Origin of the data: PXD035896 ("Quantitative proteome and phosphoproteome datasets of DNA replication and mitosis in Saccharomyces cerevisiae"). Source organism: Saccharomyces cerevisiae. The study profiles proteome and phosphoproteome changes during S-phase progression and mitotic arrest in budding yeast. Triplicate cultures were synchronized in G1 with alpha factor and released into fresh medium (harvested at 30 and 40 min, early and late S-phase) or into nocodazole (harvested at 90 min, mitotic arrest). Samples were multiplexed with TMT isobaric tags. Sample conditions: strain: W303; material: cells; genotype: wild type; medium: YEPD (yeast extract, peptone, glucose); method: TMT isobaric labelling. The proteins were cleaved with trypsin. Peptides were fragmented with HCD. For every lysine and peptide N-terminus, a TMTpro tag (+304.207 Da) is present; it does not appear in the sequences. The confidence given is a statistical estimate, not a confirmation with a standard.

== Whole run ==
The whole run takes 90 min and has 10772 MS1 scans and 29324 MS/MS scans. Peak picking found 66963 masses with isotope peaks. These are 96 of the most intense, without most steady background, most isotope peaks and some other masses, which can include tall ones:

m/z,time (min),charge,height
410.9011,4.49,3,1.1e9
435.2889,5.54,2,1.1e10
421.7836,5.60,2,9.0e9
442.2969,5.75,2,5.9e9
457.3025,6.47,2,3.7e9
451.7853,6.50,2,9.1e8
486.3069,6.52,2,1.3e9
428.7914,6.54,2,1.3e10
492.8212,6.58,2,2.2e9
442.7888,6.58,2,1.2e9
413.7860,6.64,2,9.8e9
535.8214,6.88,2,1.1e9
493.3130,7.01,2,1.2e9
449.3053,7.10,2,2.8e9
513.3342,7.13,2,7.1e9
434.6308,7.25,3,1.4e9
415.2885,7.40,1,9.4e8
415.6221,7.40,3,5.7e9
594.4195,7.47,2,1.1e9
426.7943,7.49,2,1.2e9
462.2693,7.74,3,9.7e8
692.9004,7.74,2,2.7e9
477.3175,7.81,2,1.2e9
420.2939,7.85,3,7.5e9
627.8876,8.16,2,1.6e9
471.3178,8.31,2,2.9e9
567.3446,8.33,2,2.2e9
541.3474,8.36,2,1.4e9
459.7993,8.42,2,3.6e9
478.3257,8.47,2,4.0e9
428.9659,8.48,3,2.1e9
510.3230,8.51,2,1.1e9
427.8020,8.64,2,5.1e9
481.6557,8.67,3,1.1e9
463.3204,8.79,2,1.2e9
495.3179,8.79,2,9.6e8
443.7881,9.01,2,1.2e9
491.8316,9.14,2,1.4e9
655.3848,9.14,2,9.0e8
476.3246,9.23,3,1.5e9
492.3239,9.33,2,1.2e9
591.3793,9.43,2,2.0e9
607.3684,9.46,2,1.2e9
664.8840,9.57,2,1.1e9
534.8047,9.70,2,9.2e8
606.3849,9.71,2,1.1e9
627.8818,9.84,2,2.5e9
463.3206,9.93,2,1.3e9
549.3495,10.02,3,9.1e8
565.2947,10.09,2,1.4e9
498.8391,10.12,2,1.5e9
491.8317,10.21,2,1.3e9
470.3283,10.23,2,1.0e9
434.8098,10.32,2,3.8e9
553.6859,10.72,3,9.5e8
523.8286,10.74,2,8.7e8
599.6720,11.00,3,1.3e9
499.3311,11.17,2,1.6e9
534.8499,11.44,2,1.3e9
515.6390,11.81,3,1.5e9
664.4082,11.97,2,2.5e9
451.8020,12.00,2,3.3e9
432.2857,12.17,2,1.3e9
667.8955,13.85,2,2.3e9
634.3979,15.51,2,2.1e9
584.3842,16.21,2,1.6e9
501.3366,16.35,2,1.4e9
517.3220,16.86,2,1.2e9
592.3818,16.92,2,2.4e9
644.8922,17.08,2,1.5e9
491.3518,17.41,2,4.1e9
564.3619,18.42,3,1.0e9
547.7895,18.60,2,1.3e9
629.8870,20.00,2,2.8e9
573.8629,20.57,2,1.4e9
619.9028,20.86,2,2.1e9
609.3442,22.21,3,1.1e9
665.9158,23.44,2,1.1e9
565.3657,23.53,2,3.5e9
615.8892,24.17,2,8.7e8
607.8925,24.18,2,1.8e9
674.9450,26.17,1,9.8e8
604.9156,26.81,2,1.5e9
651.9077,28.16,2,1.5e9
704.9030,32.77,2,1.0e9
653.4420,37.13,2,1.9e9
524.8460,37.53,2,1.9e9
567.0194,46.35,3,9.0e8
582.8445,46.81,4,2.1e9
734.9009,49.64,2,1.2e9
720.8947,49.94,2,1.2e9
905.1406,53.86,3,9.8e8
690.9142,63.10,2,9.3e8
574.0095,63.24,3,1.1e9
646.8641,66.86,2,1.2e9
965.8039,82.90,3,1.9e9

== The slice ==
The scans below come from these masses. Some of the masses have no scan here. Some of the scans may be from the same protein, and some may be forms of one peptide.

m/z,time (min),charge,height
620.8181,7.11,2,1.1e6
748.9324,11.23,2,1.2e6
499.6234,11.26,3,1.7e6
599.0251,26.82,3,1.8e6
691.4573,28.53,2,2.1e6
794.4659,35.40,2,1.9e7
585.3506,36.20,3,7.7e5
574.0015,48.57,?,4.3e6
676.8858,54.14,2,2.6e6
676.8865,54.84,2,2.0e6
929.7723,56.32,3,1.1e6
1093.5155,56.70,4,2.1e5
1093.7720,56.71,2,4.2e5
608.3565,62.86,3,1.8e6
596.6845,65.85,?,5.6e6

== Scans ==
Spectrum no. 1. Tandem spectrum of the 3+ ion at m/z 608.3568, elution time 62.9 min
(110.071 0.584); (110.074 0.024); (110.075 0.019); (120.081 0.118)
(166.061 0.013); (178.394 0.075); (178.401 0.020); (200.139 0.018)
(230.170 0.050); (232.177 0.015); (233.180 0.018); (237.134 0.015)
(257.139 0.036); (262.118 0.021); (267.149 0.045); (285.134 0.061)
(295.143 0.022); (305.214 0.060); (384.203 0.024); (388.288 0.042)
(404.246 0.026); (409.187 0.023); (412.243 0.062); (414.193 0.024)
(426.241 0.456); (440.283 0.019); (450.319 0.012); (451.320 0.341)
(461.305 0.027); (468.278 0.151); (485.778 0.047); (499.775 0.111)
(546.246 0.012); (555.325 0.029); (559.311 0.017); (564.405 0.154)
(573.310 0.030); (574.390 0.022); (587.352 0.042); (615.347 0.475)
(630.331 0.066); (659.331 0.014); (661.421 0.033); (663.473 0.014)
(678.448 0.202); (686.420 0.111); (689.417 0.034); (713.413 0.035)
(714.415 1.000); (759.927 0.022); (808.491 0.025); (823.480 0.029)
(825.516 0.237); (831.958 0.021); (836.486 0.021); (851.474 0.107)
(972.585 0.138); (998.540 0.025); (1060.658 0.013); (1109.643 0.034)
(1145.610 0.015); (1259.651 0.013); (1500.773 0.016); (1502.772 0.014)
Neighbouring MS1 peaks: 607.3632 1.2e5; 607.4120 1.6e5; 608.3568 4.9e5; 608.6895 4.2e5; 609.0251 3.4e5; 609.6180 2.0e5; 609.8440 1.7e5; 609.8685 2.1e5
Interpreted peaks: 451.320 is y1 +K; 564.405 is y2 +I; 678.448 is y3 +N; 825.516 is y4 +F; 972.585 is y5 +F; 1109.643 is y6 +H; 555.325 is y6++; 468.278 is b1 +Y; 615.347 is b2 +F; 714.415 is b3 +V; 851.474 is b4 +H; 426.241 is b4++; 998.540 is b5 +F; 499.775 is b5++; 1145.610 is b6 +F; 573.310 is b6++; 1259.651 is b7 +N; 630.331 is b7++; 661.421 is y3-NH3; 808.491 is y4-NH3; 440.283 is a1; 587.352 is a2; 686.420 is a3; 823.480 is a4; 237.134 is internal VH; 257.139 is internal HF-CO; 262.118 is internal FN; 267.149 is internal FF-CO; 285.134 is internal HF; 295.143 is internal FF; 384.203 is internal FVH; 409.187 is internal FFN; 546.246 is internal HFFN; 110.071 is imm H; 120.081 is imm F; 305.214 is tag ion
Candidate: YFVHFFNIK
P(correct): 0.99

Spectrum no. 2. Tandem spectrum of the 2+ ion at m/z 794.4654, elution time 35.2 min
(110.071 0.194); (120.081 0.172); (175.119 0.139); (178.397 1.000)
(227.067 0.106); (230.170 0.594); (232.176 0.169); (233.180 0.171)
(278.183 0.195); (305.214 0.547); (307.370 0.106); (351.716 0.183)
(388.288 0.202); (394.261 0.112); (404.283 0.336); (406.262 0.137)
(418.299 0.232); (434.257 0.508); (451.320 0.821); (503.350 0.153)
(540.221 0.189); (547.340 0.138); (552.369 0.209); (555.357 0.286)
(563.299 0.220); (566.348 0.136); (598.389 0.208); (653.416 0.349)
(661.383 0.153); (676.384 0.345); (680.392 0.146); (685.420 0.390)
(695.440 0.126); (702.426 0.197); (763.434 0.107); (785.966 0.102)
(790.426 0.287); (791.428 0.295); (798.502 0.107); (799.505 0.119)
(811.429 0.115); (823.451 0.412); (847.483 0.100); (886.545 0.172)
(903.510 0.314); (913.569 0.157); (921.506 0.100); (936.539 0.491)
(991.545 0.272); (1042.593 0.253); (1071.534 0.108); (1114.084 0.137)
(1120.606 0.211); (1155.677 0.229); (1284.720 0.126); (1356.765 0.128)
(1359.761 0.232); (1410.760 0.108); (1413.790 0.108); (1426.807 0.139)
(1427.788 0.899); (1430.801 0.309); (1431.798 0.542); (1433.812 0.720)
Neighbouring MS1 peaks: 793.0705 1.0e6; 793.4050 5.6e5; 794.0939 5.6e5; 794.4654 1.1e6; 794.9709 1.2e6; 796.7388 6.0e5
Interpreted peaks: 451.320 is y1 +K; 598.389 is y2 +F; 685.420 is y3 +S; 798.502 is y4 +L; 434.257 is b1 +E; 547.340 is b2 +I; 661.383 is b3 +N; 790.426 is b4 +E; 903.510 is b5 +L; 406.262 is a1; 120.081 is imm F; 305.214 is tag ion
Candidate: EINELSFK
P(correct): 0.95
Probable co-eluting peptide: EEIFITTK, 2+, precursor 794.98. Ions: 552.369 is y2; 563.299 is b2; 653.416 is y3; 676.384 is b3; 823.451 is b4; 913.569 is y5; 936.539 is b5

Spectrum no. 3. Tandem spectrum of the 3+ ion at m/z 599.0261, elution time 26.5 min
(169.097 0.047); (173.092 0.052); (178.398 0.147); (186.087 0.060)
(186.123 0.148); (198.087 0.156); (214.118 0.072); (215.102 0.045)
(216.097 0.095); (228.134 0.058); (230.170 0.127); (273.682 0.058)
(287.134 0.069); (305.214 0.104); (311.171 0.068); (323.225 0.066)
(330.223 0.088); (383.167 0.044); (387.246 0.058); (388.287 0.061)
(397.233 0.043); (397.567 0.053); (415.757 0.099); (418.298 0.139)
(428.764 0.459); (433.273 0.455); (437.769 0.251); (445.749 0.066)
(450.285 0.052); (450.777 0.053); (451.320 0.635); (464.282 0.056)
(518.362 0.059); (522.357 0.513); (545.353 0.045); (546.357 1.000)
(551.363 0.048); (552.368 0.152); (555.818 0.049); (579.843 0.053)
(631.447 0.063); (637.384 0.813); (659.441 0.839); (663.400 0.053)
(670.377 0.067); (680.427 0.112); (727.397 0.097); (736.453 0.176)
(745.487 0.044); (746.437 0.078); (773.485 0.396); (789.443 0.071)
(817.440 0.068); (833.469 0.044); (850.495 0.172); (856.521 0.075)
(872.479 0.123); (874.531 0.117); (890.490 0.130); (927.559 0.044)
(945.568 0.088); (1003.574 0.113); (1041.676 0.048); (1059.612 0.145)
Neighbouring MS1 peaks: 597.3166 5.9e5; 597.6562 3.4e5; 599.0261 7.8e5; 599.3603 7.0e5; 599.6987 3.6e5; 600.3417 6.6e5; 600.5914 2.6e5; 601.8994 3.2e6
Interpreted peaks: 451.320 is y1 +K; 522.357 is y2 +A; 637.384 is y3 +D; 736.453 is y4 +V; 850.495 is y5 +N; 433.273 is b1 +Q; 546.357 is b2 +L; 659.441 is b3 +L; 773.485 is b4 +N; 874.531 is b5 +T; 945.568 is b6 +A; 1059.612 is b7 +N; 833.469 is y5-NH3; 856.521 is b5-H2O; 927.559 is b6-H2O; 518.362 is a2; 631.447 is a3; 745.487 is a4; 173.092 is internal TA; 186.087 is internal AN; 186.123 is internal NV-CO; 198.087 is internal NT-H2O; 214.118 is internal NV; 215.102 is internal VD; 216.097 is internal NT; 228.134 is internal LN; 287.134 is internal NTA; 305.214 is tag ion
Candidate: QLLNTANVDAK
P(correct): 0.99

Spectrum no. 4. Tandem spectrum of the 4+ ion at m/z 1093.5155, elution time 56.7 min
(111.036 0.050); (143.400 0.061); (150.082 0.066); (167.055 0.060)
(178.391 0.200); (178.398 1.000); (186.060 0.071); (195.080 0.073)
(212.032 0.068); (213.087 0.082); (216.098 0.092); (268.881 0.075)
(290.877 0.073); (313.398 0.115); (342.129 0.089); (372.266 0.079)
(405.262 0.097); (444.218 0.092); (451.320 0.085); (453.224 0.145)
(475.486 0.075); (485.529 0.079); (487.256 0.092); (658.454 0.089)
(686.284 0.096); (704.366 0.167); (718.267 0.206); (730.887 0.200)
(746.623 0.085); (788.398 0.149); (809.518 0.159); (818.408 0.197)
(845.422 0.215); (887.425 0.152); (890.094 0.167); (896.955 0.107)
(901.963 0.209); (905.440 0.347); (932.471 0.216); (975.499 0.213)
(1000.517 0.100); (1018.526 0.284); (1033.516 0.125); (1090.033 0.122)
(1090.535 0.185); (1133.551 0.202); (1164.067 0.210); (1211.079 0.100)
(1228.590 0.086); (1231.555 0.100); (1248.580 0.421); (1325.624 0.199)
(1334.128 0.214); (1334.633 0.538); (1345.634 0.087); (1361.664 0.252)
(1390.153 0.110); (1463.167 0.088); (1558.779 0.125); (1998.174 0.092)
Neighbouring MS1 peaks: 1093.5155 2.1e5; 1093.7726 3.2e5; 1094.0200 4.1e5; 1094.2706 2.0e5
Interpreted peaks: 451.320 is y1 +K; 809.518 is y4 +TTR; 405.262 is y4++; 730.887 is y10++; 788.398 is y11++ +D; 845.422 is y12++ +N; 901.963 is y13++ +L; 975.499 is y14++ +F; 1090.033 is y16++ +ND; 1334.128 is y20++; 704.366 is b4; 818.408 is b5 +N; 905.440 is b6 +S; 1018.526 is b7 +I; 1133.551 is b8 +D; 1248.580 is b9 +D; 1361.664 is b10 +I; 1558.779 is y11-NH3; 1325.624 is y20-NH3++; 887.425 is b6-H2O; 1000.517 is b7-H2O; 1231.555 is b9-NH3; 213.087 is internal PD; 216.098 is internal NT; 342.129 is internal PDE; 718.267 is internal PDEFND; 1090.535 is y16++ M+1; 1334.633 is y20++ M+1
Candidate: GNNNNSIDDINTQPDEFNDFLNDTSNSFDTTRK
P(correct): 0.99

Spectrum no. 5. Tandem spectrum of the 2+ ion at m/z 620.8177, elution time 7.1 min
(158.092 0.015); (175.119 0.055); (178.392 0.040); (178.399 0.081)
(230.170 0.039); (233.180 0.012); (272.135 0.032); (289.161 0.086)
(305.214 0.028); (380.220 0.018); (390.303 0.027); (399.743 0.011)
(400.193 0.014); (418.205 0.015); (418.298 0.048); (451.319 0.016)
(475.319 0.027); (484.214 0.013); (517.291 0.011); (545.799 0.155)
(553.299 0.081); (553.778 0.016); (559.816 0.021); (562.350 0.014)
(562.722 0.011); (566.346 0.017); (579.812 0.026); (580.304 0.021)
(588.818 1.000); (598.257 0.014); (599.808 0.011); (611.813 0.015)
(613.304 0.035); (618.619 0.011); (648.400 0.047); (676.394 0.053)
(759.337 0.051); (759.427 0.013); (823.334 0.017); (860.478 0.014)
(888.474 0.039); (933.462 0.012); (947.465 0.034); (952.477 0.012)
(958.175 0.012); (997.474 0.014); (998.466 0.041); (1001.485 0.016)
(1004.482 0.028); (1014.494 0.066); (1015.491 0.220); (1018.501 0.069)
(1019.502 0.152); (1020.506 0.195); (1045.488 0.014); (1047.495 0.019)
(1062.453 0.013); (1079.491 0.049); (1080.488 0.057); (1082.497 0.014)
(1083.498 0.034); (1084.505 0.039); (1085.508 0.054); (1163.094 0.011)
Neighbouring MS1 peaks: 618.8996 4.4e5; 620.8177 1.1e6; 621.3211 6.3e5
Interpreted peaks: 175.119 is y1 +R; 289.161 is y2 +N; 418.205 is y3 +E; 823.334 is y7; 418.298 is b1 +L; 475.319 is b2 +G; 562.350 is b3 +S; 676.394 is b4 +N; 952.477 is b6 +M(+15.99)E; 158.092 is y1-NH3; 272.135 is y2-NH3; 400.193 is y3-H2O; 759.337 is y7-CH4SO; 759.427 is b5-CH4SO; 888.474 is b6-CH4SO; 390.303 is a1; 648.400 is a4; 588.818 is parent-CH4SO++; 611.813 is parent-H2O++; 305.214 is tag ion
Candidate: LGSNM(+15.99)ENR
P(correct): 0.90

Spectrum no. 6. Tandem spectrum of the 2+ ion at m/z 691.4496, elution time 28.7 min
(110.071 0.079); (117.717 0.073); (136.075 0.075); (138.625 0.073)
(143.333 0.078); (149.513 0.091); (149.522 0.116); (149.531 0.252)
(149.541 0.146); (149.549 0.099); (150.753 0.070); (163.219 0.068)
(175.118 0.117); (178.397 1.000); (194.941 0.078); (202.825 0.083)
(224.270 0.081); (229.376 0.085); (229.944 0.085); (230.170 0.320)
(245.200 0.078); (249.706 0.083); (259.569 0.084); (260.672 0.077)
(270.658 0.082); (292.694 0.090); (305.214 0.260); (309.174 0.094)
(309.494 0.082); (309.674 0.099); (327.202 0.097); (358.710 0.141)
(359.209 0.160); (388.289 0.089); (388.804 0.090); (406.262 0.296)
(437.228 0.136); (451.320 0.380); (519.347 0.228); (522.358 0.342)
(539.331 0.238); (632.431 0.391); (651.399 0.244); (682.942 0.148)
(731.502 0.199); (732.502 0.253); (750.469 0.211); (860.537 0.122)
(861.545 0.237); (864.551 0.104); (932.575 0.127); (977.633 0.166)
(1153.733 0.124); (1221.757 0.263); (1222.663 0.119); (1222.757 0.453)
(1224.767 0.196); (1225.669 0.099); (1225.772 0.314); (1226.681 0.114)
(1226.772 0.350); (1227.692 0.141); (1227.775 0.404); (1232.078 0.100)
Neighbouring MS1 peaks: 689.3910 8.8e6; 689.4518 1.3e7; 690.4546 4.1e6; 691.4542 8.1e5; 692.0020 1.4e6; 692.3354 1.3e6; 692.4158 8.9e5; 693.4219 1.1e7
Interpreted peaks: 451.320 is y1 +K; 522.358 is y2 +A; 651.399 is y3 +E; 750.469 is y4 +V; 406.262 is b1 +T; 519.347 is b2 +L; 632.431 is b3 +L; 731.502 is b4 +V; 860.537 is b5 +E; 682.942 is parent-NH3++; 305.214 is tag ion
Candidate: TLLVEAK
P(correct): 0.99

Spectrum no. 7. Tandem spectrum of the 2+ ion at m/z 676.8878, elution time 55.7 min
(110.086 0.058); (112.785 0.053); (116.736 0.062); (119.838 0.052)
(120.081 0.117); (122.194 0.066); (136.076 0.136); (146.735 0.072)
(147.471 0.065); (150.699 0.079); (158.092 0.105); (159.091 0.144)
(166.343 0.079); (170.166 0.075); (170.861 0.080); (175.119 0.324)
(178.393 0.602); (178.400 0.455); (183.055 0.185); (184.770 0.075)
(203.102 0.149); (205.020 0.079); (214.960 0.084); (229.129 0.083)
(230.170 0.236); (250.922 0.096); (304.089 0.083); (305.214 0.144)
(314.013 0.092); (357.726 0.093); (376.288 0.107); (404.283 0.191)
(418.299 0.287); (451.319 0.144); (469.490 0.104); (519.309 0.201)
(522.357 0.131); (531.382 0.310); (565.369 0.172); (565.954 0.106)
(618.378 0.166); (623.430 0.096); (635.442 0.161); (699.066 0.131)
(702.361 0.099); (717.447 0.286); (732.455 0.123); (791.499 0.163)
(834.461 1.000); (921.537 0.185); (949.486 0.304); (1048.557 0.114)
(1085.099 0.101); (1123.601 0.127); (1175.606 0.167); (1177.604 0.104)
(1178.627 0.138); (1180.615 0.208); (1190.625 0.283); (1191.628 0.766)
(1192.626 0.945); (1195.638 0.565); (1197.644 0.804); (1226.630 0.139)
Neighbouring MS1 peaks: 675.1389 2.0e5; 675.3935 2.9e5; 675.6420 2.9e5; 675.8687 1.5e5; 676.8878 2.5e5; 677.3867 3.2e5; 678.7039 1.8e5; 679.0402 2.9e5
Interpreted peaks: 175.119 is y1 +R; 834.461 is y7; 949.486 is y8 +D; 404.283 is b1 +V; 519.309 is b2 +D; 618.378 is b3 +V; 717.447 is b4 +V; 921.537 is b6 +FG; 158.092 is y1-NH3; 229.129 is y2-NH3; 376.288 is a1; 120.081 is imm F; 159.091 is imm W; 305.214 is tag ion
Candidate: VDVVFGWAR
P(correct): 0.99

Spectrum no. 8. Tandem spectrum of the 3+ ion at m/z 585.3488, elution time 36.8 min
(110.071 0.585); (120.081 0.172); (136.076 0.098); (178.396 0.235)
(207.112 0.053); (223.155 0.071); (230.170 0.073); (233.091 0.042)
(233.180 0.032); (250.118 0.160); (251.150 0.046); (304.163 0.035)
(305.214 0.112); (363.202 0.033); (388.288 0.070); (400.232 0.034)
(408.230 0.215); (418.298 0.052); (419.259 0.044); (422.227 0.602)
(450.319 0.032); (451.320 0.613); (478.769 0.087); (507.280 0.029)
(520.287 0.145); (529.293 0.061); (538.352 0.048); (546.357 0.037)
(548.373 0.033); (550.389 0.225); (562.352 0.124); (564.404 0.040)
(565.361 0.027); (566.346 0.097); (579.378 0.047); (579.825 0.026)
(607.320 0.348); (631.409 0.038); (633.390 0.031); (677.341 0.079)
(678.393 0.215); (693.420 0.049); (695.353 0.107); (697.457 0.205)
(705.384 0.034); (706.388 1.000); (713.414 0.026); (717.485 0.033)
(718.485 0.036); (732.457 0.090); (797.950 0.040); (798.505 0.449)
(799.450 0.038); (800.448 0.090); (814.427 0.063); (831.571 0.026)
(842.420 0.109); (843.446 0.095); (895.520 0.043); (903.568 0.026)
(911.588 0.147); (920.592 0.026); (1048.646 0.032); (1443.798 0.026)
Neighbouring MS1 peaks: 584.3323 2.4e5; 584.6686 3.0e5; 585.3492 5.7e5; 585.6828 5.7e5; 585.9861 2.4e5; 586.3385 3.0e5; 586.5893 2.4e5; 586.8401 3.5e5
Interpreted peaks: 451.320 is y1 +K; 550.389 is y2 +V; 697.457 is y3 +F; 798.505 is y4 +T; 911.588 is y5 +I; 1048.646 is y6 +H; 419.259 is b1 +N; 607.320 is b3 +MG; 706.388 is b4 +V; 843.446 is b5 +H; 422.227 is b5++; 478.769 is b6++ +I; 529.293 is b7++ +T; 565.361 is y7-H2O++; 520.287 is b7-H2O++; 678.393 is a4; 223.155 is internal HI-CO; 251.150 is internal HI; 110.071 is imm H; 120.081 is imm F; 305.214 is tag ion
Candidate: NMGVHITFVK
P(correct): 0.99

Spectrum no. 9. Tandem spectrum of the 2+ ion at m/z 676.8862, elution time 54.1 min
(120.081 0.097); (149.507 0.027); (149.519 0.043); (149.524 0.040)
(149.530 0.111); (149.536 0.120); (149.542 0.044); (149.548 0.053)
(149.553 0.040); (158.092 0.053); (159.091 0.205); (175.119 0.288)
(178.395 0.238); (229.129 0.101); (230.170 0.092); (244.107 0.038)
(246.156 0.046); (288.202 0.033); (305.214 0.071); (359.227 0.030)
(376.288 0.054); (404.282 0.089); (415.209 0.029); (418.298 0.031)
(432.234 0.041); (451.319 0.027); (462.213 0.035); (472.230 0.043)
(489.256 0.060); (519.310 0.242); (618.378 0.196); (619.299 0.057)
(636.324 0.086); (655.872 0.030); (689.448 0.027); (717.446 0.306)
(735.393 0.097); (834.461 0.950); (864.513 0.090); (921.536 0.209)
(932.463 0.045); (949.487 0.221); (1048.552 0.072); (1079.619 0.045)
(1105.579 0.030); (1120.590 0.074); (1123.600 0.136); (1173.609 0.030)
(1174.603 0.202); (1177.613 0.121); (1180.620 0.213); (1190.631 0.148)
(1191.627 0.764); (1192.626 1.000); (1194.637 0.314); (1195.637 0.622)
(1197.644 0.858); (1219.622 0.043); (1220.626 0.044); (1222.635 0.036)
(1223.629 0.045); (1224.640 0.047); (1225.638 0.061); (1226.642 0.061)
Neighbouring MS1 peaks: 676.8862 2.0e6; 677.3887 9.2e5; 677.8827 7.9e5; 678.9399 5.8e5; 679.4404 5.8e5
The same precursor as scan 7, but 2 min earlier. Recurring here: scan 7's b1, b2, b3, b4, b6, y1, y7 and y8.
Interpreted peaks: 175.119 is y1 +R; 246.156 is y2 +A; 432.234 is y3 +W; 489.256 is y4 +G; 636.324 is y5 +F; 735.393 is y6 +V; 834.461 is y7 +V; 949.487 is y8 +D; 404.282 is b1 +V; 519.310 is b2 +D; 618.378 is b3 +V; 717.446 is b4 +V; 864.513 is b5 +F; 921.536 is b6 +G; 158.092 is y1-NH3; 229.129 is y2-NH3; 415.209 is y3-NH3; 472.230 is y4-NH3; 619.299 is y5-NH3; 932.463 is y8-NH3; 376.288 is a1; 689.448 is a4; 462.213 is internal FGWA; 120.081 is imm F; 159.091 is imm W; 305.214 is tag ion
Candidate: VDVVFGWAR
P(correct): 0.99

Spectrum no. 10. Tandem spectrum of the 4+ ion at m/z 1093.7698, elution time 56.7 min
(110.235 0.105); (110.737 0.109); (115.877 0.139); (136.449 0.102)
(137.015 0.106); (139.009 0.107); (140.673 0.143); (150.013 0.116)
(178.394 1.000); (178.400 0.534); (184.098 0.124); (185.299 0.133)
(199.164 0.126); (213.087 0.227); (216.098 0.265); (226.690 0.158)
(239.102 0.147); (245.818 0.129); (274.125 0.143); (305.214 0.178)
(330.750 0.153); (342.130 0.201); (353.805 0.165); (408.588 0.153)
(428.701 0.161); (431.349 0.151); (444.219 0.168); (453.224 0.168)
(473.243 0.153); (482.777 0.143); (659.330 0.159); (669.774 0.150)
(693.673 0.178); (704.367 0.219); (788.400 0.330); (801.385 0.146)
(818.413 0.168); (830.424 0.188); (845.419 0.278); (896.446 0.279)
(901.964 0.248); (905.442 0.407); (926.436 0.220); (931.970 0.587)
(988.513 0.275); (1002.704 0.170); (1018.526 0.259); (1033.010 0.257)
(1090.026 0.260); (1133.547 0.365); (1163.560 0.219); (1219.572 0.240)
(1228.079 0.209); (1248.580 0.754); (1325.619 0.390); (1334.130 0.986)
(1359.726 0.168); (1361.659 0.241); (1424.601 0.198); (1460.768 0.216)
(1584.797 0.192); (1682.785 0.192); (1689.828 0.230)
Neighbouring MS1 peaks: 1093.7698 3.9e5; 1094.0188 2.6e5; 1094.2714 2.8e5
Interpreted peaks: 1359.726 is y9; 1460.768 is y10 +T; 788.400 is y11++ +D; 1689.828 is y12 +N; 845.419 is y12++; 901.964 is y13++ +L; 1033.010 is y15++ +DF; 1090.026 is y16++ +N; 1163.560 is y17++ +F; 1228.079 is y18++ +E; 1334.130 is y20++ +PD; 704.367 is b4; 818.413 is b5 +N; 905.442 is b6 +S; 1018.526 is b7 +I; 1133.547 is b8 +D; 1248.580 is b9 +D; 1361.659 is b10 +I; 1219.572 is y18-NH3++; 1325.619 is y20-NH3++; 801.385 is b5-NH3; 213.087 is internal PD; 216.098 is internal NT; 342.130 is internal PDE; 305.214 is tag ion
Candidate: GNNNNSIDDINTQPDEFNDFLNDTSNSFDTTRK via the M+1 peak
P(correct): 0.98

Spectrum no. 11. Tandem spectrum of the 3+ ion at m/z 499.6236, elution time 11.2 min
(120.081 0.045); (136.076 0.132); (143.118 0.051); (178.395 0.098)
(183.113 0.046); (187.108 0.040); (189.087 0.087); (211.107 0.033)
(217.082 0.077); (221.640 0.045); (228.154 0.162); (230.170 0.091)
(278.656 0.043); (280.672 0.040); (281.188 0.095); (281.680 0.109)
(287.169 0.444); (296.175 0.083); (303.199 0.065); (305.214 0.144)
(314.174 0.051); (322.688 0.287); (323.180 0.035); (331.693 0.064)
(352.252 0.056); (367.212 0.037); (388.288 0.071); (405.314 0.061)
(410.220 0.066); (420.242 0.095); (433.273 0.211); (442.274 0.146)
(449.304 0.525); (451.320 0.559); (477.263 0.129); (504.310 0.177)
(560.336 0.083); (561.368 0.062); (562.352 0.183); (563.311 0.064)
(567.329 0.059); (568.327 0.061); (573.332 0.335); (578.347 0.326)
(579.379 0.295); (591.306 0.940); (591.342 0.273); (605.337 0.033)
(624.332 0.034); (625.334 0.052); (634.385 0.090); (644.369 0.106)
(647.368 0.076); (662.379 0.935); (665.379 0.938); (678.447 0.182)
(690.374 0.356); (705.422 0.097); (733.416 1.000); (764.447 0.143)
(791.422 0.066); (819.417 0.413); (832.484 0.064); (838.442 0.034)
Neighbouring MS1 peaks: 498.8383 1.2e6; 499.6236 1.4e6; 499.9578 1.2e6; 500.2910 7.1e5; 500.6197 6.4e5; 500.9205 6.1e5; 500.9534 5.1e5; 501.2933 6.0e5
Interpreted peaks: 451.320 is y1 +K; 579.379 is y2 +Q; 678.447 is y3 +V; 420.242 is b1 +D; 477.263 is b2 +G; 591.306 is b3 +N; 690.374 is b4 +V; 819.417 is b5 +E; 561.368 is y2-H2O; 562.352 is y2-NH3; 281.680 is y2-NH3++; 563.311 is a3; 662.379 is a4; 791.422 is a5; 305.214 is tag ion
Candidate: DGNVEVQK
P(correct): 0.99

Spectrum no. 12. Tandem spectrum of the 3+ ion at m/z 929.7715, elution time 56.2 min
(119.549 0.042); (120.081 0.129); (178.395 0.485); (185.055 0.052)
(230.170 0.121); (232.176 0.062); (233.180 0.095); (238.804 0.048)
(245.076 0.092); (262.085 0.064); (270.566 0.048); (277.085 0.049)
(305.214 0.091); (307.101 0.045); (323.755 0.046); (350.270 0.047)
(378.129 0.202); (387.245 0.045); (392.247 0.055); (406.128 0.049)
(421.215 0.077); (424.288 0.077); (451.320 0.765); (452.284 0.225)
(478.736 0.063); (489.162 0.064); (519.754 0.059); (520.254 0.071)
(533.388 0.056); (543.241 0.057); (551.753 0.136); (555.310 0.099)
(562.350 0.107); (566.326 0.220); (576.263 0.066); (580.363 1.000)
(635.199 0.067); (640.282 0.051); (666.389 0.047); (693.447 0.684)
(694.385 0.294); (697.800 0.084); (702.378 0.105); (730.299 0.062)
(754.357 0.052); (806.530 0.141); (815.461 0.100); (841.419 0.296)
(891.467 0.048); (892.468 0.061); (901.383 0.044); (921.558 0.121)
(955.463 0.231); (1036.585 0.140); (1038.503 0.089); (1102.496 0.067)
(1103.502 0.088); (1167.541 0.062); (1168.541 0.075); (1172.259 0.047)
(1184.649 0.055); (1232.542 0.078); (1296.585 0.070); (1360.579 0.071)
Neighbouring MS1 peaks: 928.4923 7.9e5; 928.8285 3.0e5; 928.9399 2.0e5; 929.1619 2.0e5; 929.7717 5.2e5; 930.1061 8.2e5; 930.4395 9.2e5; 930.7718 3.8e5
Interpreted peaks: 451.320 is y1 +K; 580.363 is y2 +E; 693.447 is y3 +L; 806.530 is y4 +L; 921.558 is y5 +D; 1036.585 is y6 +D; 452.284 is b1 +F; 566.326 is b2 +N; 694.385 is b3 +Q; 841.419 is b4 +M(+15.99); 955.463 is b5 +N; 1102.496 is b6 +M(+15.99); 1360.579 is b8 +EE; 562.350 is y2-H2O; 891.467 is b5-CH4SO; 1038.503 is b6-CH4SO; 1167.541 is b7-CH4SO; 1296.585 is b8-CH4SO; 424.288 is a1; 666.389 is a3; 245.076 is internal ED; 262.085 is internal M(+15.99)N; 277.085 is internal M(+15.99)E; 378.129 is internal FDD; 406.128 is internal M(+15.99)EE; 120.081 is imm F; 305.214 is tag ion; 1103.502 is b6 M+1; 1168.541 is b7-CH4SO M+1
Candidate: FNQM(+15.99)NM(+15.99)EEDEFDDLLEK
P(correct): 0.99

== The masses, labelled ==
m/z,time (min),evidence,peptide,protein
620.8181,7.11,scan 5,LGSNM(+15.99)ENR,GLO3
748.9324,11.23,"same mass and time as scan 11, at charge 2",DGNVEVQK,GLR1
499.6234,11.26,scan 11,DGNVEVQK,GLR1
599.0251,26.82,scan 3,QLLNTANVDAK,GLO3
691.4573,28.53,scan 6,TLLVEAK,GLR1
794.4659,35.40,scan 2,EINELSFK,ACF4
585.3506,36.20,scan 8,NMGVHITFVK,GLO3
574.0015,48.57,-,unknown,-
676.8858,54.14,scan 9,VDVVFGWAR,GLR1
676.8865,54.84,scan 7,VDVVFGWAR,GLR1
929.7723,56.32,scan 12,FNQM(+15.99)NM(+15.99)EEDEFDDLLEK,ACF4
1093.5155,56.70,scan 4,GNNNNSIDDINTQPDEFNDFLNDTSNSFDTTRK,GLO3
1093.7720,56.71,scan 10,GNNNNSIDDINTQPDEFNDFLNDTSNSFDTTRK via the M+1 peak,GLO3
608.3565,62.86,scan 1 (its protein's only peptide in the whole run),YFVHFFNIK,SGT1 (rests on one peptide)
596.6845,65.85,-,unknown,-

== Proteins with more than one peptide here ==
- Scans 2 and 12: 2 peptides of Assembly-complementing factor 4 (ACF4, P47129). These scans cover residues 96-103 and 249-265 of its 309 residues.
- Scans 3, 4, 5, 8 and 10: 4 peptides of ADP-ribosylation factor GTPase-activating protein GLO3 (GLO3, P38682). These scans cover residues 22-29, 60-69, 103-113 and 301-333 of its 493 residues.
- Scans 6, 7, 9 and 11: 3 peptides of Glutathione reductase (GLR1, P41921). These scans cover residues 49-55, 132-140 and 144-151 of its 483 residues.